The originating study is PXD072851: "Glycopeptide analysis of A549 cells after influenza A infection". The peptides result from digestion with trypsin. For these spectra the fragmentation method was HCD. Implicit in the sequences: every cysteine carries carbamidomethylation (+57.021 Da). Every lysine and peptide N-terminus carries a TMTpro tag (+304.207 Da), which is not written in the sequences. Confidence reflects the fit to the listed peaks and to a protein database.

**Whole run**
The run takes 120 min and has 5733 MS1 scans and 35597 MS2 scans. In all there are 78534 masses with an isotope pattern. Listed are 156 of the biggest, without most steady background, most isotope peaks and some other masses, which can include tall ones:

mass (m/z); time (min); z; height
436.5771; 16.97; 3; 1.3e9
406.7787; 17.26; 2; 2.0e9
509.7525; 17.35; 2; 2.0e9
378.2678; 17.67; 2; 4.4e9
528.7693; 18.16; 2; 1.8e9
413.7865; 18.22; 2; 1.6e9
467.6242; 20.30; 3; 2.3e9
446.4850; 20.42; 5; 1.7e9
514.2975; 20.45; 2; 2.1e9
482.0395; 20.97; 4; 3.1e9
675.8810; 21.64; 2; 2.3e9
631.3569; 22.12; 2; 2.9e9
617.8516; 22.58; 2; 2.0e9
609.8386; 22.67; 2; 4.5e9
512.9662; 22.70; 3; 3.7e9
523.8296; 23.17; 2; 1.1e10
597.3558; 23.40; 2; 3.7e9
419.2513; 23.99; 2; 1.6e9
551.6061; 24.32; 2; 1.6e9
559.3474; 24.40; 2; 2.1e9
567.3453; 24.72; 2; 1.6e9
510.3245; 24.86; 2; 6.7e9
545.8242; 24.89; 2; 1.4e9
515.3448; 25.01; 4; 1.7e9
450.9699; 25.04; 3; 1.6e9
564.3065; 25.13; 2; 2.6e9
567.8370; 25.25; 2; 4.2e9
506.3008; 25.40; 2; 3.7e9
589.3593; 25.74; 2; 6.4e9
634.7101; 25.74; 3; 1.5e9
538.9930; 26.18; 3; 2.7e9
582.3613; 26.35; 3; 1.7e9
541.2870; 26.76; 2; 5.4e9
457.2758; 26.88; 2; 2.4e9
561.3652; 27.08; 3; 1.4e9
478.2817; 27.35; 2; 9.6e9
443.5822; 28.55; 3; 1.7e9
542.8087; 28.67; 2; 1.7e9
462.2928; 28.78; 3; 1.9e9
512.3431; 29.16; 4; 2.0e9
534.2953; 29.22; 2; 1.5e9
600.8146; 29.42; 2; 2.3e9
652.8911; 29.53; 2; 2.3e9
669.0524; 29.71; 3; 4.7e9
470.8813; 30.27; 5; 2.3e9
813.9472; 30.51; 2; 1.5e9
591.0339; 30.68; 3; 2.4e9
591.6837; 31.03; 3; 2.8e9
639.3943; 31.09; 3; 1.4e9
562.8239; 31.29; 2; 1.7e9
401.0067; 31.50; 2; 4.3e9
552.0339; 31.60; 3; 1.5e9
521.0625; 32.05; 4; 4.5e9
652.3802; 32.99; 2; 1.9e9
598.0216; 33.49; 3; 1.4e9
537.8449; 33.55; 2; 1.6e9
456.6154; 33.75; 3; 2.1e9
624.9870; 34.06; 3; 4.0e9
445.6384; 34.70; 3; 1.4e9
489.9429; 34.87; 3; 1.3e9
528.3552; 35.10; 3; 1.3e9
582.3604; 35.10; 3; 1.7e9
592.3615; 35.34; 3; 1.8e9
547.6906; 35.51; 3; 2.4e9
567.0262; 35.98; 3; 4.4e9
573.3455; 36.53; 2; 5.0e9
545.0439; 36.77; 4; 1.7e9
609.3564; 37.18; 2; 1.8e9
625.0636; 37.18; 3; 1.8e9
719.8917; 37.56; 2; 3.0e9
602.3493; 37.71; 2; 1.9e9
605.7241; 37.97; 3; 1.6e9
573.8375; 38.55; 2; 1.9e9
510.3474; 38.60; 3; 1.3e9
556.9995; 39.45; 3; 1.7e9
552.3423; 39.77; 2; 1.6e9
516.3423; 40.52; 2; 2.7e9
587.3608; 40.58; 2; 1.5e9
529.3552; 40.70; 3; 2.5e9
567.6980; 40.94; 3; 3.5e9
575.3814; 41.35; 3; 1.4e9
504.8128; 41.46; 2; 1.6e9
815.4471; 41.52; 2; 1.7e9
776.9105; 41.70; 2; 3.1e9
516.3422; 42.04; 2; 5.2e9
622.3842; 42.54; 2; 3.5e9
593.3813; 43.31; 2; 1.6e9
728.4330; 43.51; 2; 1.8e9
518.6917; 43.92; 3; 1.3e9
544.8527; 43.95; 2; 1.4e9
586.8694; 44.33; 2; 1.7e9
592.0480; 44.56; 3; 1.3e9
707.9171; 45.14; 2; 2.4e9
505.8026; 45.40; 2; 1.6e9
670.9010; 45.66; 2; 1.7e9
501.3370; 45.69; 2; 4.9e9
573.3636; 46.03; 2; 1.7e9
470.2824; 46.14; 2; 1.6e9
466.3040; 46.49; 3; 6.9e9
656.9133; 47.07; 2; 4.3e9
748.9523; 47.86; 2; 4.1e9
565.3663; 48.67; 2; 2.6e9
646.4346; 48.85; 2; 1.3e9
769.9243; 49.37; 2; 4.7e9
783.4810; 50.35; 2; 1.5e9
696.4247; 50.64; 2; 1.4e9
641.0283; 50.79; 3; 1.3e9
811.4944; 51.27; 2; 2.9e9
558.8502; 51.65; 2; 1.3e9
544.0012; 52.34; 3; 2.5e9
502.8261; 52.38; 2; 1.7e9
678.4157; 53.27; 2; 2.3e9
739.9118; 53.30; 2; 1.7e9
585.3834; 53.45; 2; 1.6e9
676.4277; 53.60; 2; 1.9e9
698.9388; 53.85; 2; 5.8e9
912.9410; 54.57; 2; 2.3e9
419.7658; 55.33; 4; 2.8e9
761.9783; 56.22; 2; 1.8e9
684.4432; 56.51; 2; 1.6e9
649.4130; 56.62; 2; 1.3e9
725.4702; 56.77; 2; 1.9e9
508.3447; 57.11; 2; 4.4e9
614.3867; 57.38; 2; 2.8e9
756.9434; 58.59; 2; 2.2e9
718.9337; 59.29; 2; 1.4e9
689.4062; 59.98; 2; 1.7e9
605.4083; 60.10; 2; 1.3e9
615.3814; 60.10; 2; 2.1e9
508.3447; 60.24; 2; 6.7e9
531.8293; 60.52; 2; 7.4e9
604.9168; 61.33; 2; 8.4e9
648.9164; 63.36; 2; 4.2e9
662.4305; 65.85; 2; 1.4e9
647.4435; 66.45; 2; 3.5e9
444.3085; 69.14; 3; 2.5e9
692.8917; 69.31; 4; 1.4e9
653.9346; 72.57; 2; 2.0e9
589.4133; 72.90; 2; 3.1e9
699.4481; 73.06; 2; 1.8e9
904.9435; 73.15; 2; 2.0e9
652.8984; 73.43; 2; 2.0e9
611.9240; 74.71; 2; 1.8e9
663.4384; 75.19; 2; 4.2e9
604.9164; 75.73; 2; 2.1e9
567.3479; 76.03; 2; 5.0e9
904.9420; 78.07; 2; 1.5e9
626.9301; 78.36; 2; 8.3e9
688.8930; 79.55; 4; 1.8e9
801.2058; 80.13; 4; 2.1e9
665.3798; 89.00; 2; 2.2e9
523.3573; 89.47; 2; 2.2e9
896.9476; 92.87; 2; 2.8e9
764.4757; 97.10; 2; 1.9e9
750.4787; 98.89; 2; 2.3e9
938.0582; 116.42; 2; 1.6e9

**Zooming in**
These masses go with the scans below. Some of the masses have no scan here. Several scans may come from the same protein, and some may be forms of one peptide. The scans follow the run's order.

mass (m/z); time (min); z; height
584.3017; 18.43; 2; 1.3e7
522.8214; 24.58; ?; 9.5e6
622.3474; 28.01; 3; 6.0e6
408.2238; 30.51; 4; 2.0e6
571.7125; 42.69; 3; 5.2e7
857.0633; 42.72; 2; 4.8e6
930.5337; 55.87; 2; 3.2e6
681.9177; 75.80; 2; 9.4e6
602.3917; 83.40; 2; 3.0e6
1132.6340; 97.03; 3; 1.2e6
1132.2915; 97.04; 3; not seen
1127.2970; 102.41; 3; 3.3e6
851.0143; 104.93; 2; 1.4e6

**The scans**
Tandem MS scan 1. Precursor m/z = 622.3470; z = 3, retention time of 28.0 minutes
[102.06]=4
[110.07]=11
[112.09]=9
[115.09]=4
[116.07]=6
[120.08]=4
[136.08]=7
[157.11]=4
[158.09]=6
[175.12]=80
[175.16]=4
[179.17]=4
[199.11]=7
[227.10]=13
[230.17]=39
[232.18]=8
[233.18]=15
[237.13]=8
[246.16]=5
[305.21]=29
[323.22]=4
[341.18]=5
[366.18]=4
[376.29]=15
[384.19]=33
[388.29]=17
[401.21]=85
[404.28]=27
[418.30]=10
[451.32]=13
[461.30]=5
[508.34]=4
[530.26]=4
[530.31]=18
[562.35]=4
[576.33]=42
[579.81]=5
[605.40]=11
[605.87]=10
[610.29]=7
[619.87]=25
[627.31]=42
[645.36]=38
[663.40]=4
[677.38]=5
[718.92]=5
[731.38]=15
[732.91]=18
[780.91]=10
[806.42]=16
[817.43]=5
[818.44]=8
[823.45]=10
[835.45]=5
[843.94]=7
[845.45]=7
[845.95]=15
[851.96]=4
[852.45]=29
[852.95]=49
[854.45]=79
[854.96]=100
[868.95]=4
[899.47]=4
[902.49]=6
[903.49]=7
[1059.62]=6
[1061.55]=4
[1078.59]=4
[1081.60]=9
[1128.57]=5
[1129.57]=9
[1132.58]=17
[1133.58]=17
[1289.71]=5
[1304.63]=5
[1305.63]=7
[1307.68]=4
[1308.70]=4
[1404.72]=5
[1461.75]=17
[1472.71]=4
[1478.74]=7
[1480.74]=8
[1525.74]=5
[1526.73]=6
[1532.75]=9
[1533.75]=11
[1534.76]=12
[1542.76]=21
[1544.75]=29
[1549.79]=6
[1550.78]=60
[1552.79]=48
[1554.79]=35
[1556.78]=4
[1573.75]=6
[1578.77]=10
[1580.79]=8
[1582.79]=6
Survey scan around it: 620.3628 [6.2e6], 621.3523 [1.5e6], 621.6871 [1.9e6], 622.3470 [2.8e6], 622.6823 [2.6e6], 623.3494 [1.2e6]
Interpretation: VGDTEKPEPER (99%)
From: Splicing factor C9orf78 (C9orf78, Q9NZ63)
Identified fragments:
imm E	102.06
imm R-NH3	112.09
y1-H2O	157.11
y1-NH3	158.09
y1	175.12
whole tag	305.21
a1	376.29
y3-NH3	384.19
y3	401.21
b1	404.28
b2	461.30
y4	530.26
y6^2	530.31
b3	576.33
y5-NH3	610.29
b6^2	619.87
y5	627.31
y8^2	645.36
int(TEK)	663.40
b4	677.38
y10^2	731.38
b8^2	732.91
b5	806.42
y6	1059.62
y8	1289.71
y9	1404.72
y10	1461.75

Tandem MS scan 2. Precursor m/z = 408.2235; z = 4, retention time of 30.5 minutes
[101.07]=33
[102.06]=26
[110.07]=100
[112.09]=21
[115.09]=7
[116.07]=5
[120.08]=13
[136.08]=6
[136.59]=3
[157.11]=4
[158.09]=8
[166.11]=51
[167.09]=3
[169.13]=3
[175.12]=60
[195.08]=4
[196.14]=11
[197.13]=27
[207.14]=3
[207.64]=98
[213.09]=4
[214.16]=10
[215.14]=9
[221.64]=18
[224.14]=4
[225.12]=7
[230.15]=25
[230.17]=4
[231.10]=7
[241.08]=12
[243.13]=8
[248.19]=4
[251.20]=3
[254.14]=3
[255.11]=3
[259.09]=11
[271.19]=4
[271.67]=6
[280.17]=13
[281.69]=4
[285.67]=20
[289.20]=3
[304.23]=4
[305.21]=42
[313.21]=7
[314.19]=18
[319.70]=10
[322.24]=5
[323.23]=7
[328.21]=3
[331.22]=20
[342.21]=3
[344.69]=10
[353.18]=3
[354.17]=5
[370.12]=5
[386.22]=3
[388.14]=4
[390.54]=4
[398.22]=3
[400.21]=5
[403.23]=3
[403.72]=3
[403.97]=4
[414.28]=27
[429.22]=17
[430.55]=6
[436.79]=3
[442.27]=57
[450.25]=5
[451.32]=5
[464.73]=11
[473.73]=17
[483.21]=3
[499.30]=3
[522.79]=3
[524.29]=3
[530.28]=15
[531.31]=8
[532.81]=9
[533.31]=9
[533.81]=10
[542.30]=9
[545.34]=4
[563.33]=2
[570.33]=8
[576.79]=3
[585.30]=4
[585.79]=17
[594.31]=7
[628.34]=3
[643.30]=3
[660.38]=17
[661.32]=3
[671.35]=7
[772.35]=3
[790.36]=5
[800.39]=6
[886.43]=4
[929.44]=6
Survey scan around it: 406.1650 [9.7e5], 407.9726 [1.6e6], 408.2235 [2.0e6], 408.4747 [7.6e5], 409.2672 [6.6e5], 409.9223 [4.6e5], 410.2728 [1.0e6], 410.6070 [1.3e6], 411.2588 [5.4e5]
Interpretation: HQIEEELDRR at M+1 (99%)
From: Huntingtin (HTT, P42858)
Identified fragments:
imm Q	101.07
imm E	102.06
imm H	110.07
imm R-NH3	112.09
y1-H2O	157.11
y1-NH3	158.09
y2^2	166.11
y1	175.12
int(IE-CO)	215.14
b1^2	221.64
int(IE-H2O)	225.12
int(EE-CO)	231.10
int(EE-H2O)	241.08
int(IE)	243.13
int(EE)	259.09
y4^2	280.17
b2^2	285.67
whole tag	305.21
y2-H2O	313.21
y2-NH3	314.19
y2	331.22
b3^2	342.21
y5^2	344.69
int(EEE-H2O)	370.12
int(EEE)	388.14
b4-NH3^2	398.22
y6-H2O^2	400.21
parent-NH3^4	403.72
parent-NH3^4 iso1	403.97
a1	414.28
y3-NH3	429.22
b1	442.27
y7-H2O^2	464.73
y7^2	473.73
y8^2	530.28
y4-NH3	542.30
b2	570.33
y9-H2O^2	585.30
y9-NH3^2	585.79
y9^2	594.31
y5-NH3	671.35
y6-NH3	800.39
y7-NH3	929.44

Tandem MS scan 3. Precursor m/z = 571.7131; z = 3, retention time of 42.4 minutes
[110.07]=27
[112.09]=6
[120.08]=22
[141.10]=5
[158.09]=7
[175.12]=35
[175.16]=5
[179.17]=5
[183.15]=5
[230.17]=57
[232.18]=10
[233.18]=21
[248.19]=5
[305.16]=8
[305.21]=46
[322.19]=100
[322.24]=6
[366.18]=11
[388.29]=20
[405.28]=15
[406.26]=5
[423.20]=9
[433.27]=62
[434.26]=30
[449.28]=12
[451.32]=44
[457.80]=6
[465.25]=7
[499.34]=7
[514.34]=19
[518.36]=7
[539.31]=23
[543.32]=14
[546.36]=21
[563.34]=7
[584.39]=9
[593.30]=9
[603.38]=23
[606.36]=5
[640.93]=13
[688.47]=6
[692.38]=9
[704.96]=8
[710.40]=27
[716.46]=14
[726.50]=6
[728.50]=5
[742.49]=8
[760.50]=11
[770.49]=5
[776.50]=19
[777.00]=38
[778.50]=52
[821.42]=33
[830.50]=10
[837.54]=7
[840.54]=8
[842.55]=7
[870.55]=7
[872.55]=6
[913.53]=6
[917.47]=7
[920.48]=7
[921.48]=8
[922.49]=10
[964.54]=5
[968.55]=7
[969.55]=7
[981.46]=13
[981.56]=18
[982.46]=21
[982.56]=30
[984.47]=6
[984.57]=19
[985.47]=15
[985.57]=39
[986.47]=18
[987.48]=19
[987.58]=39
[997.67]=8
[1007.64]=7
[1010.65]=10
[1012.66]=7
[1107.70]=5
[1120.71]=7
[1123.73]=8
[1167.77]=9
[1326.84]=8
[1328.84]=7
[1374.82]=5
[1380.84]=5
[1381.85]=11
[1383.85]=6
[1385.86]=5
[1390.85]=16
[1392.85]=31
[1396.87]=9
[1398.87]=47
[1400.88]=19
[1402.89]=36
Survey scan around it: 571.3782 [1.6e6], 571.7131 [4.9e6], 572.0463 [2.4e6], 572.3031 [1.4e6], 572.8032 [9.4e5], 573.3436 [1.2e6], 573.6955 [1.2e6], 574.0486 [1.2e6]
Interpretation: QIGINKK (98%)
From: ESF1 homolog (ESF1, Q9H501)
Identified fragments:
whole tag	305.21
a1	405.28
b1	433.27
y1	451.32
y3^2	499.34
a2	518.36
b2	546.36
y5^2	584.39
b3	603.38
y6^2	640.93
a4	688.47
b4	716.46
b5	830.50
y3	997.67
y5	1167.77

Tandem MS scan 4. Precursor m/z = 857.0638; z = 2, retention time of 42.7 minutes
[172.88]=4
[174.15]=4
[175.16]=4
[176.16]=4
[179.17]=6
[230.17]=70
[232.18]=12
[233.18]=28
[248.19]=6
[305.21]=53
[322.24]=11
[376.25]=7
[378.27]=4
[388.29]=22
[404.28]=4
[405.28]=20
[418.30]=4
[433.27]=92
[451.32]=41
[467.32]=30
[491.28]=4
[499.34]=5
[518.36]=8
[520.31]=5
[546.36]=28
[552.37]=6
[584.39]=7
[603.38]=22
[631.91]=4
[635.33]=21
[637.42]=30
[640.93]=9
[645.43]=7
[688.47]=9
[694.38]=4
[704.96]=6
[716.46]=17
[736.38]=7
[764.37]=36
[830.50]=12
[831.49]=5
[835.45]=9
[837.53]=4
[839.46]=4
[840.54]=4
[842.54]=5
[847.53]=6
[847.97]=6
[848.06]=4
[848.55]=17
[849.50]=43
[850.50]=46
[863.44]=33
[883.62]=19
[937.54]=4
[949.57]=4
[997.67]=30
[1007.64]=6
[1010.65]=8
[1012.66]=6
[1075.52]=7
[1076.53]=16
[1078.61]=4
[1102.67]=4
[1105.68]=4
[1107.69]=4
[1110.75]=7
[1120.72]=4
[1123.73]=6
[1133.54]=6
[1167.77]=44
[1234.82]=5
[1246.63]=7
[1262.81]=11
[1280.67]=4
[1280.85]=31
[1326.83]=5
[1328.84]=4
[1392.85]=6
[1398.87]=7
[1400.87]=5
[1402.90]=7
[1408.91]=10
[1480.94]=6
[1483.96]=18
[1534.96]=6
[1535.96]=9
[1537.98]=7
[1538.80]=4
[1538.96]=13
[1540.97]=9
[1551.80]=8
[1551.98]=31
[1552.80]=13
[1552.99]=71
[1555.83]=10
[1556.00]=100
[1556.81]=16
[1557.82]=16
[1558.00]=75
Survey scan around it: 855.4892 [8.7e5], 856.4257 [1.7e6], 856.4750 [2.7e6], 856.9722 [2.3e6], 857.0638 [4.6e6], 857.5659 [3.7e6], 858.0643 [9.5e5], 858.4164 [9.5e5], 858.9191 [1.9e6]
The same neutral mass as scan 3, at another charge and at about the same time. Recurring here: that scan's b3, b4, b5, y1, y3, y5, y5^2 and y6^2.
Interpretation: QIGINKK (99%)
From: ESF1 homolog (ESF1, Q9H501)
Identified fragments:
whole tag	305.21
a1	405.28
b1	433.27
y1	451.32
a2	518.36
b2	546.36
y5^2	584.39
b3	603.38
b6^2	631.91
y6^2	640.93
a4	688.47
b4	716.46
b5	830.50
parent-H2O^2	848.06
parent-NH3^2	848.55
y2	883.62
y3	997.67
y4	1110.75
y5	1167.77
a6	1234.82
b6	1262.81
y6	1280.85

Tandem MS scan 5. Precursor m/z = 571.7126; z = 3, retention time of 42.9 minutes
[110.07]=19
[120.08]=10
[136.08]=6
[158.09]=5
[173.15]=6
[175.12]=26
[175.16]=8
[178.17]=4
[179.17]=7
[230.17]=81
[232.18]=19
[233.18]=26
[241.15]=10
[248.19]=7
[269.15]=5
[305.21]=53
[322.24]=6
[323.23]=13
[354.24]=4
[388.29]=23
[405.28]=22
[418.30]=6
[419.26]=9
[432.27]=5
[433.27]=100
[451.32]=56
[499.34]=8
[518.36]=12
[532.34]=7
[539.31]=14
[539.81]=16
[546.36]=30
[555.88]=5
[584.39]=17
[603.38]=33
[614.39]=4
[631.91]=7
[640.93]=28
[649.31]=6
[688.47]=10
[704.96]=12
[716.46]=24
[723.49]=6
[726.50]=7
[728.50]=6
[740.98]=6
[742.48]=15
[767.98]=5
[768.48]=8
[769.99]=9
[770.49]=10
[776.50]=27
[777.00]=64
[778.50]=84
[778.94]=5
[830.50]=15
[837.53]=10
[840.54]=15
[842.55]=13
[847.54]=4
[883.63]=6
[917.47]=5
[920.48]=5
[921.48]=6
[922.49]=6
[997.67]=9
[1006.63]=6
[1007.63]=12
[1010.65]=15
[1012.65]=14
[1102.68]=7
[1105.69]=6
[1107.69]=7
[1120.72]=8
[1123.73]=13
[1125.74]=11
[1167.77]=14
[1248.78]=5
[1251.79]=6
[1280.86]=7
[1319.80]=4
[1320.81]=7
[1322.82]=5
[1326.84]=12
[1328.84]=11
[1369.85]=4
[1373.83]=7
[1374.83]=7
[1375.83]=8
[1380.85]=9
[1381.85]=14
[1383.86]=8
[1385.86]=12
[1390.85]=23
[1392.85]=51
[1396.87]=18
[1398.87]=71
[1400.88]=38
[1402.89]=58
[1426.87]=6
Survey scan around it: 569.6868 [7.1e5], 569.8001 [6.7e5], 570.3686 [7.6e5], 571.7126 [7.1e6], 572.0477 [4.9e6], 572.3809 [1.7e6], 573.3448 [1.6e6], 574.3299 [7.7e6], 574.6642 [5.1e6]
Same precursor as scan 3. Shared peaks include scan 3's b4, b5, y1, y3, y3^2, y5, y5^2 and y6^2.
Interpretation: QIGINKK (99%)
From: ESF1 homolog (ESF1, Q9H501)
Identified fragments:
whole tag	305.21
a1	405.28
b1	433.27
y1	451.32
y3^2	499.34
a2	518.36
b2	546.36
y4^2	555.88
y5^2	584.39
b3	603.38
b6^2	631.91
y6^2	640.93
a4	688.47
b4	716.46
b5	830.50
y2	883.63
y3	997.67
y5	1167.77
y6	1280.86

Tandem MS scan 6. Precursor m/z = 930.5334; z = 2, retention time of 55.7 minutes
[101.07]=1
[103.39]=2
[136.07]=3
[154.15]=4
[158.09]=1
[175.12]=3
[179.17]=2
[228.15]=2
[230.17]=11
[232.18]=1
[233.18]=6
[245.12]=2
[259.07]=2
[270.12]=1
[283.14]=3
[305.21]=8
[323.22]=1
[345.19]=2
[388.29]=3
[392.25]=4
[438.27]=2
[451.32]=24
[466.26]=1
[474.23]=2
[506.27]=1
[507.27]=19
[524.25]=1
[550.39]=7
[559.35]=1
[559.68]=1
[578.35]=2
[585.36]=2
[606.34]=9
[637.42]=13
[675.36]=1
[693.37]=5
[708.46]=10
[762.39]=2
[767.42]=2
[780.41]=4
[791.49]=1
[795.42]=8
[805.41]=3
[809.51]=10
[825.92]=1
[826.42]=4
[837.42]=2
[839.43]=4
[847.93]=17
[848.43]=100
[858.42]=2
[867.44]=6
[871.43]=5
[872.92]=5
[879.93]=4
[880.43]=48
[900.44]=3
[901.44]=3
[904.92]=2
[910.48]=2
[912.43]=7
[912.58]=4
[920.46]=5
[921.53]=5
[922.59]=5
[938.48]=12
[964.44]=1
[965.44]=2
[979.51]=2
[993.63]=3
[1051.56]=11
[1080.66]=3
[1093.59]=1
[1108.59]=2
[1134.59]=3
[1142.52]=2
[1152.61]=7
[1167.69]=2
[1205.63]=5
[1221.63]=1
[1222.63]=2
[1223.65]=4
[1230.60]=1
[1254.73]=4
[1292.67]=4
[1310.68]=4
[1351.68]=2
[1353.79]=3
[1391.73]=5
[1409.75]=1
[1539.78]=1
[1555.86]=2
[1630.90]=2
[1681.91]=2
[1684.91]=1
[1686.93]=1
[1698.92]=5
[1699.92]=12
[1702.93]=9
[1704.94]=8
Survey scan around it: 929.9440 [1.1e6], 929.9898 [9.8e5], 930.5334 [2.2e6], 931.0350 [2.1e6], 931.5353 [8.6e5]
Interpretation: SDVSSSALTASVK (99%)
From: Huntingtin (HTT, P42858)
Identified fragments:
whole tag	305.21
b1	392.25
y1	451.32
b2	507.27
y2	550.39
a3	578.35
b3	606.34
y3	637.42
b4-H2O	675.36
b4	693.37
y4	708.46
b5-H2O	762.39
b5	780.41
y5-H2O	791.49
y5	809.51
b6	867.44
a7	910.48
b7-H2O	920.46
parent-H2O^2	921.53
y6	922.59
b7	938.48
y7	993.63
b8	1051.56
y8	1080.66
b9-H2O	1134.59
b9	1152.61
y9	1167.69
b10-H2O	1205.63
b10	1223.65
y10	1254.73
b11-H2O	1292.67
b11	1310.68
y11	1353.79
b12-H2O	1391.73
b12	1409.75

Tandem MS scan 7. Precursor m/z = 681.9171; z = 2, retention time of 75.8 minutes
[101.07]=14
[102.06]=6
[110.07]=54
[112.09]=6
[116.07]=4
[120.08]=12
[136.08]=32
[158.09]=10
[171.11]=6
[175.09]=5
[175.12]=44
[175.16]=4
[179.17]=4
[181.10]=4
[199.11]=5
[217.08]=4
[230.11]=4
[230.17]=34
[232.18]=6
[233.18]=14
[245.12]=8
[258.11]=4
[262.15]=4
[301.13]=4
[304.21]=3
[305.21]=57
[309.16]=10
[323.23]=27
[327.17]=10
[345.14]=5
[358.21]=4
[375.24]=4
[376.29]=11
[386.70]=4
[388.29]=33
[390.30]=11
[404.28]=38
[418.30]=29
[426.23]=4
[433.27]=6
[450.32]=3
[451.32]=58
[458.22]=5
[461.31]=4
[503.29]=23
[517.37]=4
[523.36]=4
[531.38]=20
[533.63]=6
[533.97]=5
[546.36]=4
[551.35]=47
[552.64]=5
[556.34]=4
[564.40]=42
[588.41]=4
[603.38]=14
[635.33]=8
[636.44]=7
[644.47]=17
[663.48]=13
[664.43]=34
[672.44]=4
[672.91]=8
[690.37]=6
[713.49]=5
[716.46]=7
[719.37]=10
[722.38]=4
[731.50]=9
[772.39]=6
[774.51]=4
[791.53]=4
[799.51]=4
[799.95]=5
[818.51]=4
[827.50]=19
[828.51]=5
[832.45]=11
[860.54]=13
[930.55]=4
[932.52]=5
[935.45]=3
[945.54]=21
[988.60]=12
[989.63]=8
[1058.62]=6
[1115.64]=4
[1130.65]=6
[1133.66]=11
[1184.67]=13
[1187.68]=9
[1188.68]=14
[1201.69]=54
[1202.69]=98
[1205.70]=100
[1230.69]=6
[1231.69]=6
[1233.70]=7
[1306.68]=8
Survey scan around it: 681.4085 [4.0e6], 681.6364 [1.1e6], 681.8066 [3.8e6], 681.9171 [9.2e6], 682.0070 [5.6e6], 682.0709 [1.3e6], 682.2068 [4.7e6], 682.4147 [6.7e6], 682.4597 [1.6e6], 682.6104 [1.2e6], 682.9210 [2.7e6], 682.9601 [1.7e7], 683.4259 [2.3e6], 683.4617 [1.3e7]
Interpretation: LLLSEQLSR (99%)
From: Huntingtin (HTT, P42858)
Identified fragments:
imm Q	101.07
imm E	102.06
imm R-NH3	112.09
y1-NH3	158.09
y1	175.12
y2-NH3	245.12
y2	262.15
whole tag	305.21
y3-NH3	358.21
y3	375.24
a1	390.30
b1	418.30
y4	503.29
b2	531.38
b3	644.47
parent-H2O^2	672.91
b4-H2O	713.49
y6	719.37
b4	731.50
y7	832.45
b5	860.54
y8	945.54
b6	988.60

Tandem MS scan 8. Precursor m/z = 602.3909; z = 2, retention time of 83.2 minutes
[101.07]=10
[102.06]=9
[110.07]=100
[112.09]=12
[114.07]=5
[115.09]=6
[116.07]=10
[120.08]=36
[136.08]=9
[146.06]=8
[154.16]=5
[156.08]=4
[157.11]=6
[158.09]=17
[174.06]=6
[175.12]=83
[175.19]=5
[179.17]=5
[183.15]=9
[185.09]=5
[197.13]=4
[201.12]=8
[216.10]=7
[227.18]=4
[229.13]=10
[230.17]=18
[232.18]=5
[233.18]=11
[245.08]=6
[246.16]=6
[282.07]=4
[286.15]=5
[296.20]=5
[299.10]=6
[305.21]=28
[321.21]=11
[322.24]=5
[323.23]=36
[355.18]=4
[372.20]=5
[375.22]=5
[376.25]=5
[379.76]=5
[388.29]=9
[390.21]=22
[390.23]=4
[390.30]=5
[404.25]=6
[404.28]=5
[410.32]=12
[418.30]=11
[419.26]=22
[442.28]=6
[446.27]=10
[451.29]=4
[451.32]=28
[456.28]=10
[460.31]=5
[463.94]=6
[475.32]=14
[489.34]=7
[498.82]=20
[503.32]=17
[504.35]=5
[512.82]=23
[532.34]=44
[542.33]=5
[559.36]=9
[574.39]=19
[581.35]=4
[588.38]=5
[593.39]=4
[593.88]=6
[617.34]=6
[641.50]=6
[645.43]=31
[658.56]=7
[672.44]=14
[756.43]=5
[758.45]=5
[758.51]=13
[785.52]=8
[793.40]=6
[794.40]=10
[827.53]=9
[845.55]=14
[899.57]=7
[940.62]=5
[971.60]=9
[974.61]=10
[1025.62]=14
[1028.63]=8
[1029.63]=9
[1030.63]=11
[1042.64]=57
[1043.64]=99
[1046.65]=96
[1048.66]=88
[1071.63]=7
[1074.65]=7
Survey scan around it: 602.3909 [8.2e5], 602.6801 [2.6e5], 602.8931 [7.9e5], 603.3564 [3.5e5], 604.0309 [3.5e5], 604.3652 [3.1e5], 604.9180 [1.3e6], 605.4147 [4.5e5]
Interpretation: NIIISLAR (99%)
From: Huntingtin (HTT, P42858)
Identified fragments:
imm R-NH3	112.09
y1-H2O	157.11
y1-NH3	158.09
y1	175.12
y2-NH3	229.13
y2	246.16
whole tag	305.21
b1	419.26
y4	446.27
a2	504.35
b2	532.34
y5-NH3	542.33
y5	559.36
parent-H2O^2	593.39
parent-NH3^2	593.88
b3	645.43
y6	672.44
b4	758.51
y7	785.52
b5-H2O	827.53
b5	845.55
b6-H2O	940.62

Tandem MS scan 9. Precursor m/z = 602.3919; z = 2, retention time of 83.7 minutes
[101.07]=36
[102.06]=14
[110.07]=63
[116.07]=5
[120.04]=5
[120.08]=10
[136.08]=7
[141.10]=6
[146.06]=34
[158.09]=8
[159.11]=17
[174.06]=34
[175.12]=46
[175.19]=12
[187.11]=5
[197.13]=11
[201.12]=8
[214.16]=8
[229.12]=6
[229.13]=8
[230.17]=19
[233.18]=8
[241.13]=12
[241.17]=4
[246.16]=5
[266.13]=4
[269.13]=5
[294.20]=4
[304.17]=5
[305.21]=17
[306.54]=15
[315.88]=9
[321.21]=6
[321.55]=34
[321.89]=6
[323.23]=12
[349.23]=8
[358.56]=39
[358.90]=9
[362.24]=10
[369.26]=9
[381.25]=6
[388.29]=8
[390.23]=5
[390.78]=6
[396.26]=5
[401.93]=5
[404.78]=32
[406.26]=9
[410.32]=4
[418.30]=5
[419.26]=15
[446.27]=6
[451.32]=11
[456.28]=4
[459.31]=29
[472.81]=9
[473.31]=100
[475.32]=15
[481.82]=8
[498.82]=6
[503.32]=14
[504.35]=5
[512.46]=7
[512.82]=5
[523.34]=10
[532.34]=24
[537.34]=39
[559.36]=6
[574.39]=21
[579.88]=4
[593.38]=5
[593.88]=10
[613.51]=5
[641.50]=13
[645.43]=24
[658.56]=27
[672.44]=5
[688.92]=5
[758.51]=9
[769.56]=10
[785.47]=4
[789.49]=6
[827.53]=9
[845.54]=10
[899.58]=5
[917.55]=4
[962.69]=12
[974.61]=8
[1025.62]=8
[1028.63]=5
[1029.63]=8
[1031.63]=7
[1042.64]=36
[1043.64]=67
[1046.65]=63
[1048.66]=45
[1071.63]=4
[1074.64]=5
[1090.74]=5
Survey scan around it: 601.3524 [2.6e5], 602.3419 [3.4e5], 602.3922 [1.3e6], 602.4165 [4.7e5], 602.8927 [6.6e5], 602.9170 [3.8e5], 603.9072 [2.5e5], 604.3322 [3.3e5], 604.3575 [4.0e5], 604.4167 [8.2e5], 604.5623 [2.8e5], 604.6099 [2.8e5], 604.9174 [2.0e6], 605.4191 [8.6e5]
The same precursor as scan 8. Shared peaks include that scan's b3, b4, b5, y1, y2, y4, y5 and y6.
Interpretation: NIIISLAR (90%)
From: Huntingtin (HTT, P42858)
Identified fragments:
y1-NH3	158.09
y1	175.12
y2-NH3	229.13
y2	246.16
whole tag	305.21
b1	419.26
y4	446.27
a2	504.35
b2	532.34
y5	559.36
parent-H2O^2	593.38
parent-NH3^2	593.88
b3	645.43
y6	672.44
b4	758.51
b5-H2O	827.53
b5	845.54

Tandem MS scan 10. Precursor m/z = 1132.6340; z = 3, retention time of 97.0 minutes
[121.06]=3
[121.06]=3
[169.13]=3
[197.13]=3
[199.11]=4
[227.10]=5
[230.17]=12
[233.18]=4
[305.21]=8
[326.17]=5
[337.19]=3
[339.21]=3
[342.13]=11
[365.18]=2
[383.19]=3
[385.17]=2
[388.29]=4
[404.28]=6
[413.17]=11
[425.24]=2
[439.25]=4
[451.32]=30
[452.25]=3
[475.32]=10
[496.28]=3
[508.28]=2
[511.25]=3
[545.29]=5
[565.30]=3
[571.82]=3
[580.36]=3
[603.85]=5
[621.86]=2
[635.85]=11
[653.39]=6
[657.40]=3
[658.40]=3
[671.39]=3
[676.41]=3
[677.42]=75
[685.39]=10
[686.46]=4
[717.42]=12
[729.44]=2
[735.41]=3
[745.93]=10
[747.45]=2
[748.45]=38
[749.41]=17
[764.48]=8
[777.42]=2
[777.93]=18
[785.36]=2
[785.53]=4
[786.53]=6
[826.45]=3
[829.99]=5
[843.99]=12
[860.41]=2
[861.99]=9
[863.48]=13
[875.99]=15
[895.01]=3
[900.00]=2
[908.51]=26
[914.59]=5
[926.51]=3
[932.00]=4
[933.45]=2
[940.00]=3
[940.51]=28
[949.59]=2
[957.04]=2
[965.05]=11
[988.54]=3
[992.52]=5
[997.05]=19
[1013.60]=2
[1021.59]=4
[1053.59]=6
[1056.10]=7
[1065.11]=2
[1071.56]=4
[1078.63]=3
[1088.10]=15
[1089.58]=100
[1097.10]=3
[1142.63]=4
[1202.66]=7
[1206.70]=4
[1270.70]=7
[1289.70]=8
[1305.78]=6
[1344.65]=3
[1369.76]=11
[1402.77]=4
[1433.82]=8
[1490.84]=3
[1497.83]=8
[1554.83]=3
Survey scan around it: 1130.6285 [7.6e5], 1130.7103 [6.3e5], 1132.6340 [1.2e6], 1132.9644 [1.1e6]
Interpretation: M(ox)KEEQVQGPVELLSIPEDAPEK at M+1 (90%)
From: ESF1 homolog (ESF1, Q9H501)
Identified fragments:
int(PV-CO)	169.13
int(PV)	197.13
int(PE-CO)	199.11
int(PE)	227.10
whole tag	305.21
int(PVE)	326.17
y3^2	339.21
int(PED)	342.13
int(GPVE)	383.19
int(PEDA)	413.17
int(PVEL)	439.25
y1	451.32
b1	452.25
y7^2	545.29
b4^2	571.82
y2	580.36
b5^2	635.85
y3	677.42
b6^2	685.39
y4	748.45
b8^2	777.93
b9^2	826.45
y5	863.48
b10^2	875.99
b11-NH3^2	932.00
b11^2	940.51
b3-CH4SO	949.59
b12-NH3^2	988.54
y6	992.52
b12^2	997.05
b3	1013.60
b13^2	1053.59
y7-H2O	1071.56
b4-CH4SO	1078.63
b14-H2O^2	1088.10
y7	1089.58
b14^2	1097.10
b4	1142.63
y8	1202.66
b5-CH4SO	1206.70
b5	1270.70
y9	1289.70
b6	1369.76
y10	1402.77
b7-CH4SO	1433.82
b8-CH4SO	1490.84
b7	1497.83
b8	1554.83

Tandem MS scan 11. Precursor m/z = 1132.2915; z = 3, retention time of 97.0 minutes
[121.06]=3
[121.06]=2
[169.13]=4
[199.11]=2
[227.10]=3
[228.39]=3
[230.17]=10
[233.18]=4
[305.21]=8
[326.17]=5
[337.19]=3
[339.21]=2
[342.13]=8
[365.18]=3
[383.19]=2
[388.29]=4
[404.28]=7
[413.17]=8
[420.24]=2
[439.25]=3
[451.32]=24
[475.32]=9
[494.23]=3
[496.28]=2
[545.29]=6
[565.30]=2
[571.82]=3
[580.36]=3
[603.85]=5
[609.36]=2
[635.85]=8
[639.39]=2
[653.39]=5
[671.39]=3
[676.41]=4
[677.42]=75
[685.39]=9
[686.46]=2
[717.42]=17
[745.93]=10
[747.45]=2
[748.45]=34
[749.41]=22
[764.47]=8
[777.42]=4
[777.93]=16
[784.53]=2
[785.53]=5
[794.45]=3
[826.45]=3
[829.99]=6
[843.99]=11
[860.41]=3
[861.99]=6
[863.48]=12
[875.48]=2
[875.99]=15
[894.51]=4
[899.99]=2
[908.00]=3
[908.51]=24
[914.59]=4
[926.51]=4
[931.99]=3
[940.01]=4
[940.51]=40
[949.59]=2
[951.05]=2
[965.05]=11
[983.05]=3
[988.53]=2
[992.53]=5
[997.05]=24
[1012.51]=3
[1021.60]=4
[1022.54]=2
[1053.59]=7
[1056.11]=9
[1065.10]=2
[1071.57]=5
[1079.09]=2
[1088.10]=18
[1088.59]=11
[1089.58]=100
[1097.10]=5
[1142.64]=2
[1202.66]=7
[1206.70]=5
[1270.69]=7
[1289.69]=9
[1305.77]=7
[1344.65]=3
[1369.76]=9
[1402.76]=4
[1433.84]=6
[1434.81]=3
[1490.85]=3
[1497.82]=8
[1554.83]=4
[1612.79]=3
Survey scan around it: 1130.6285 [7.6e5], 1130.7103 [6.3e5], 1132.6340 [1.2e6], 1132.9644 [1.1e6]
Interpretation: M(ox)KEEQVQGPVELLSIPEDAPEK (99%)
From: ESF1 homolog (ESF1, Q9H501)
Identified fragments:
int(PE-CO)	199.11
int(PE)	227.10
whole tag	305.21
int(PVE)	326.17
y3^2	339.21
int(PED)	342.13
int(GPVE)	383.19
int(PEDA)	413.17
int(PVEL)	439.25
y1	451.32
y7^2	545.29
b4^2	571.82
y2	580.36
b5^2	635.85
y3	677.42
b6^2	685.39
y4	748.45
b7^2	749.41
b8^2	777.93
b9^2	826.45
y5	863.48
b10^2	875.99
b11-NH3^2	931.99
b11^2	940.51
b3-CH4SO	949.59
b12-NH3^2	988.53
y6	992.53
b12^2	997.05
b13^2	1053.59
y7-H2O	1071.57
b14-H2O^2	1088.10
b14-NH3^2	1088.59
y7	1089.58
b14^2	1097.10
b4	1142.64
y8	1202.66
b5-CH4SO	1206.70
b5	1270.69
y9	1289.69
b6-CH4SO	1305.77
b6	1369.76
y10	1402.76
b8-CH4SO	1490.85
b7	1497.82
b8	1554.83

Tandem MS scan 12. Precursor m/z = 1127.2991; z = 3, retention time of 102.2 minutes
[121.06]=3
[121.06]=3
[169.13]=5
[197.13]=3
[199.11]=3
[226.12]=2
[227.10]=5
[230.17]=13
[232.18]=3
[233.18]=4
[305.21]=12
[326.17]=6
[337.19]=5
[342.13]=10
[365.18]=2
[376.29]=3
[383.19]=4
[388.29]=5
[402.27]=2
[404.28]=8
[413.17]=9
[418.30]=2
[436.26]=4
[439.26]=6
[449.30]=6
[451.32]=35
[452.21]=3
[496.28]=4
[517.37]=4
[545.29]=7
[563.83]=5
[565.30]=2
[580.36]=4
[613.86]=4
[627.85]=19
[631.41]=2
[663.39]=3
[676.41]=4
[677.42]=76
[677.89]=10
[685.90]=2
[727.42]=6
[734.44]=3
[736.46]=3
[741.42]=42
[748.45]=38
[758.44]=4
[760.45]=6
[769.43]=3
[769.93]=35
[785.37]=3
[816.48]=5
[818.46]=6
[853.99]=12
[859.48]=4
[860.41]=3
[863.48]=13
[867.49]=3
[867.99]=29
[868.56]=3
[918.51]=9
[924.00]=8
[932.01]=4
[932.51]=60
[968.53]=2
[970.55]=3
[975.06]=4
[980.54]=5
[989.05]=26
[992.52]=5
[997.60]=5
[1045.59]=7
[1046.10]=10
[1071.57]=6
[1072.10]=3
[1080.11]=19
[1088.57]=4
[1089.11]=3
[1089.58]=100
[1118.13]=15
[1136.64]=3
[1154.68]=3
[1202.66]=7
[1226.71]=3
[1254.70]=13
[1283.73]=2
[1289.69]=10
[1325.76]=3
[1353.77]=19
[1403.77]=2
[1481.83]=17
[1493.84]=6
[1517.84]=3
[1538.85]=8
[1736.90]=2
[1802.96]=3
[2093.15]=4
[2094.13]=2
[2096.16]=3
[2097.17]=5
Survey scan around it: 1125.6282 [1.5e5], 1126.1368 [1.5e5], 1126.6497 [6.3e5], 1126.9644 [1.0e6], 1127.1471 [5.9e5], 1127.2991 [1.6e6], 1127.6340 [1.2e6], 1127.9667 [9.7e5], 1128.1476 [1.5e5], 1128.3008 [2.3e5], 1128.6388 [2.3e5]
Interpretation: MKEEQVQGPVELLSIPEDAPEK at M+1 (99%)
From: ESF1 homolog (ESF1, Q9H501)
Identified fragments:
int(PV-CO)	169.13
int(PV)	197.13
int(PE-CO)	199.11
int(PE)	227.10
whole tag	305.21
int(PVE)	326.17
int(PED)	342.13
int(GPVE)	383.19
int(PEDA)	413.17
b1	436.26
int(PVEL)	439.26
y1	451.32
y7^2	545.29
b4^2	563.83
y2	580.36
b5^2	627.85
y3	677.42
b7^2	741.42
y4	748.45
y11^2	758.44
b8^2	769.93
b9^2	818.46
b10-NH3^2	859.48
y5	863.48
b10^2	867.99
b2	868.56
b11-NH3^2	924.00
b11^2	932.51
b12-NH3^2	980.54
b12^2	989.05
y6	992.52
b3	997.60
b13^2	1045.59
b13^2 iso1	1046.10
y7-H2O	1071.57
b14-H2O^2	1080.11
b14^2	1089.11
y7	1089.58
b15-H2O^2	1136.64
y8	1202.66
a5	1226.71
b5	1254.70
y9	1289.69
b6	1353.77
b7	1481.83
b8	1538.85

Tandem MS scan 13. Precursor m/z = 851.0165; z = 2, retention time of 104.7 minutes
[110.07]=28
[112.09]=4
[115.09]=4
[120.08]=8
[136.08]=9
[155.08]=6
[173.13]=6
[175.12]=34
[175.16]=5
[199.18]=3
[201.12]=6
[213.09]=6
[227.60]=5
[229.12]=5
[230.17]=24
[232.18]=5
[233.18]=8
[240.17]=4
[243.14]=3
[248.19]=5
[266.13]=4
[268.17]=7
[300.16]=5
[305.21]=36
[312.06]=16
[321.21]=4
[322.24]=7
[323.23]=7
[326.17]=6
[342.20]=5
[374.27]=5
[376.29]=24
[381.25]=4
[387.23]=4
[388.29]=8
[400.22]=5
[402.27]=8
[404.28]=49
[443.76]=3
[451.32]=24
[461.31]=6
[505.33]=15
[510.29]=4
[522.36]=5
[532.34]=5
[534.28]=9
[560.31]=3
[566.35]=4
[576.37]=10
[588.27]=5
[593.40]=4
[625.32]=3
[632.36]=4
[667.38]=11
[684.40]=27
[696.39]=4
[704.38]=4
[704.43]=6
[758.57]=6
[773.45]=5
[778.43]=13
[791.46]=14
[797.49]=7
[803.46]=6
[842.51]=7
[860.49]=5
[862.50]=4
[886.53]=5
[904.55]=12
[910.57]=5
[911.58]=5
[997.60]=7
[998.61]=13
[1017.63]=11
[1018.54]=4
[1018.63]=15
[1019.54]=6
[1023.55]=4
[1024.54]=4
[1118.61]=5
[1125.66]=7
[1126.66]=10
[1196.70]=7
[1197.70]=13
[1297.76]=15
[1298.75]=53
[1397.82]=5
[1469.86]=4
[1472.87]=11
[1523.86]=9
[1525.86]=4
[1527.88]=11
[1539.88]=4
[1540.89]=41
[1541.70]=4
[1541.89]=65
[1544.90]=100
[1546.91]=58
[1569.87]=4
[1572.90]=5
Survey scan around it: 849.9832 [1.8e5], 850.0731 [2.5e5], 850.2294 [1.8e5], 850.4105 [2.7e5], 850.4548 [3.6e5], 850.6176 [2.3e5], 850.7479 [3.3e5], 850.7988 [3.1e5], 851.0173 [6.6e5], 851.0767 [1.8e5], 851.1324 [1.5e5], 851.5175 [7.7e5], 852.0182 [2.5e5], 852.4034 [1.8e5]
Interpretation: VTAQSIIPGILER (99%)
From: Clustered mitochondria protein homolog (CLUH, O75153)
Identified fragments:
imm R-NH3	112.09
y1	175.12
int(IPG)	268.17
whole tag	305.21
a1	376.29
int(IIPG)	381.25
y3-NH3	400.22
b1	404.28
b2	505.33
int(PGILE)	510.29
b3	576.37
y6-NH3	667.38
y6	684.40
b4	704.43
b5-H2O	773.45
b5	791.46
y7	797.49
parent-NH3^2	842.51
b6-H2O	886.53
b6	904.55
y8	910.57
y8 iso1	911.58
y9	997.60
b7	1017.63
y10	1125.66
y11	1196.70
y12	1297.76

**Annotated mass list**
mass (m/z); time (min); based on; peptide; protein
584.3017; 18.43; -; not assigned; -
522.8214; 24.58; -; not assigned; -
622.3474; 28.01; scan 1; VGDTEKPEPER; C9orf78
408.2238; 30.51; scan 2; HQIEEELDRR at M+1; HTT
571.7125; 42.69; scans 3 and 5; QIGINKK; ESF1
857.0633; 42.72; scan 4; QIGINKK; ESF1
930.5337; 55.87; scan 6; SDVSSSALTASVK; HTT
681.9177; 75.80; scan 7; LLLSEQLSR; HTT
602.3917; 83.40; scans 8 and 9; NIIISLAR; HTT
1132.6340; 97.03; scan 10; M(ox)KEEQVQGPVELLSIPEDAPEK at M+1; ESF1
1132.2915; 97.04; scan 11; M(ox)KEEQVQGPVELLSIPEDAPEK; ESF1
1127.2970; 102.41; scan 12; MKEEQVQGPVELLSIPEDAPEK at M+1; ESF1
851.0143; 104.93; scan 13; VTAQSIIPGILER; CLUH

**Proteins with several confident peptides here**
- Scans 2, 6, 7, 8 and 9: 4 peptides of Huntingtin (HTT, P42858). These scans cover residues 459-471, 2394-2401, 2885-2893 and 3101-3110 of its 3142 residues.
- Scans 3, 4, 5, 10, 11 and 12: 2 peptides of ESF1 homolog (ESF1, Q9H501). These scans cover residues 394-415 and 678-684 of its 851 residues.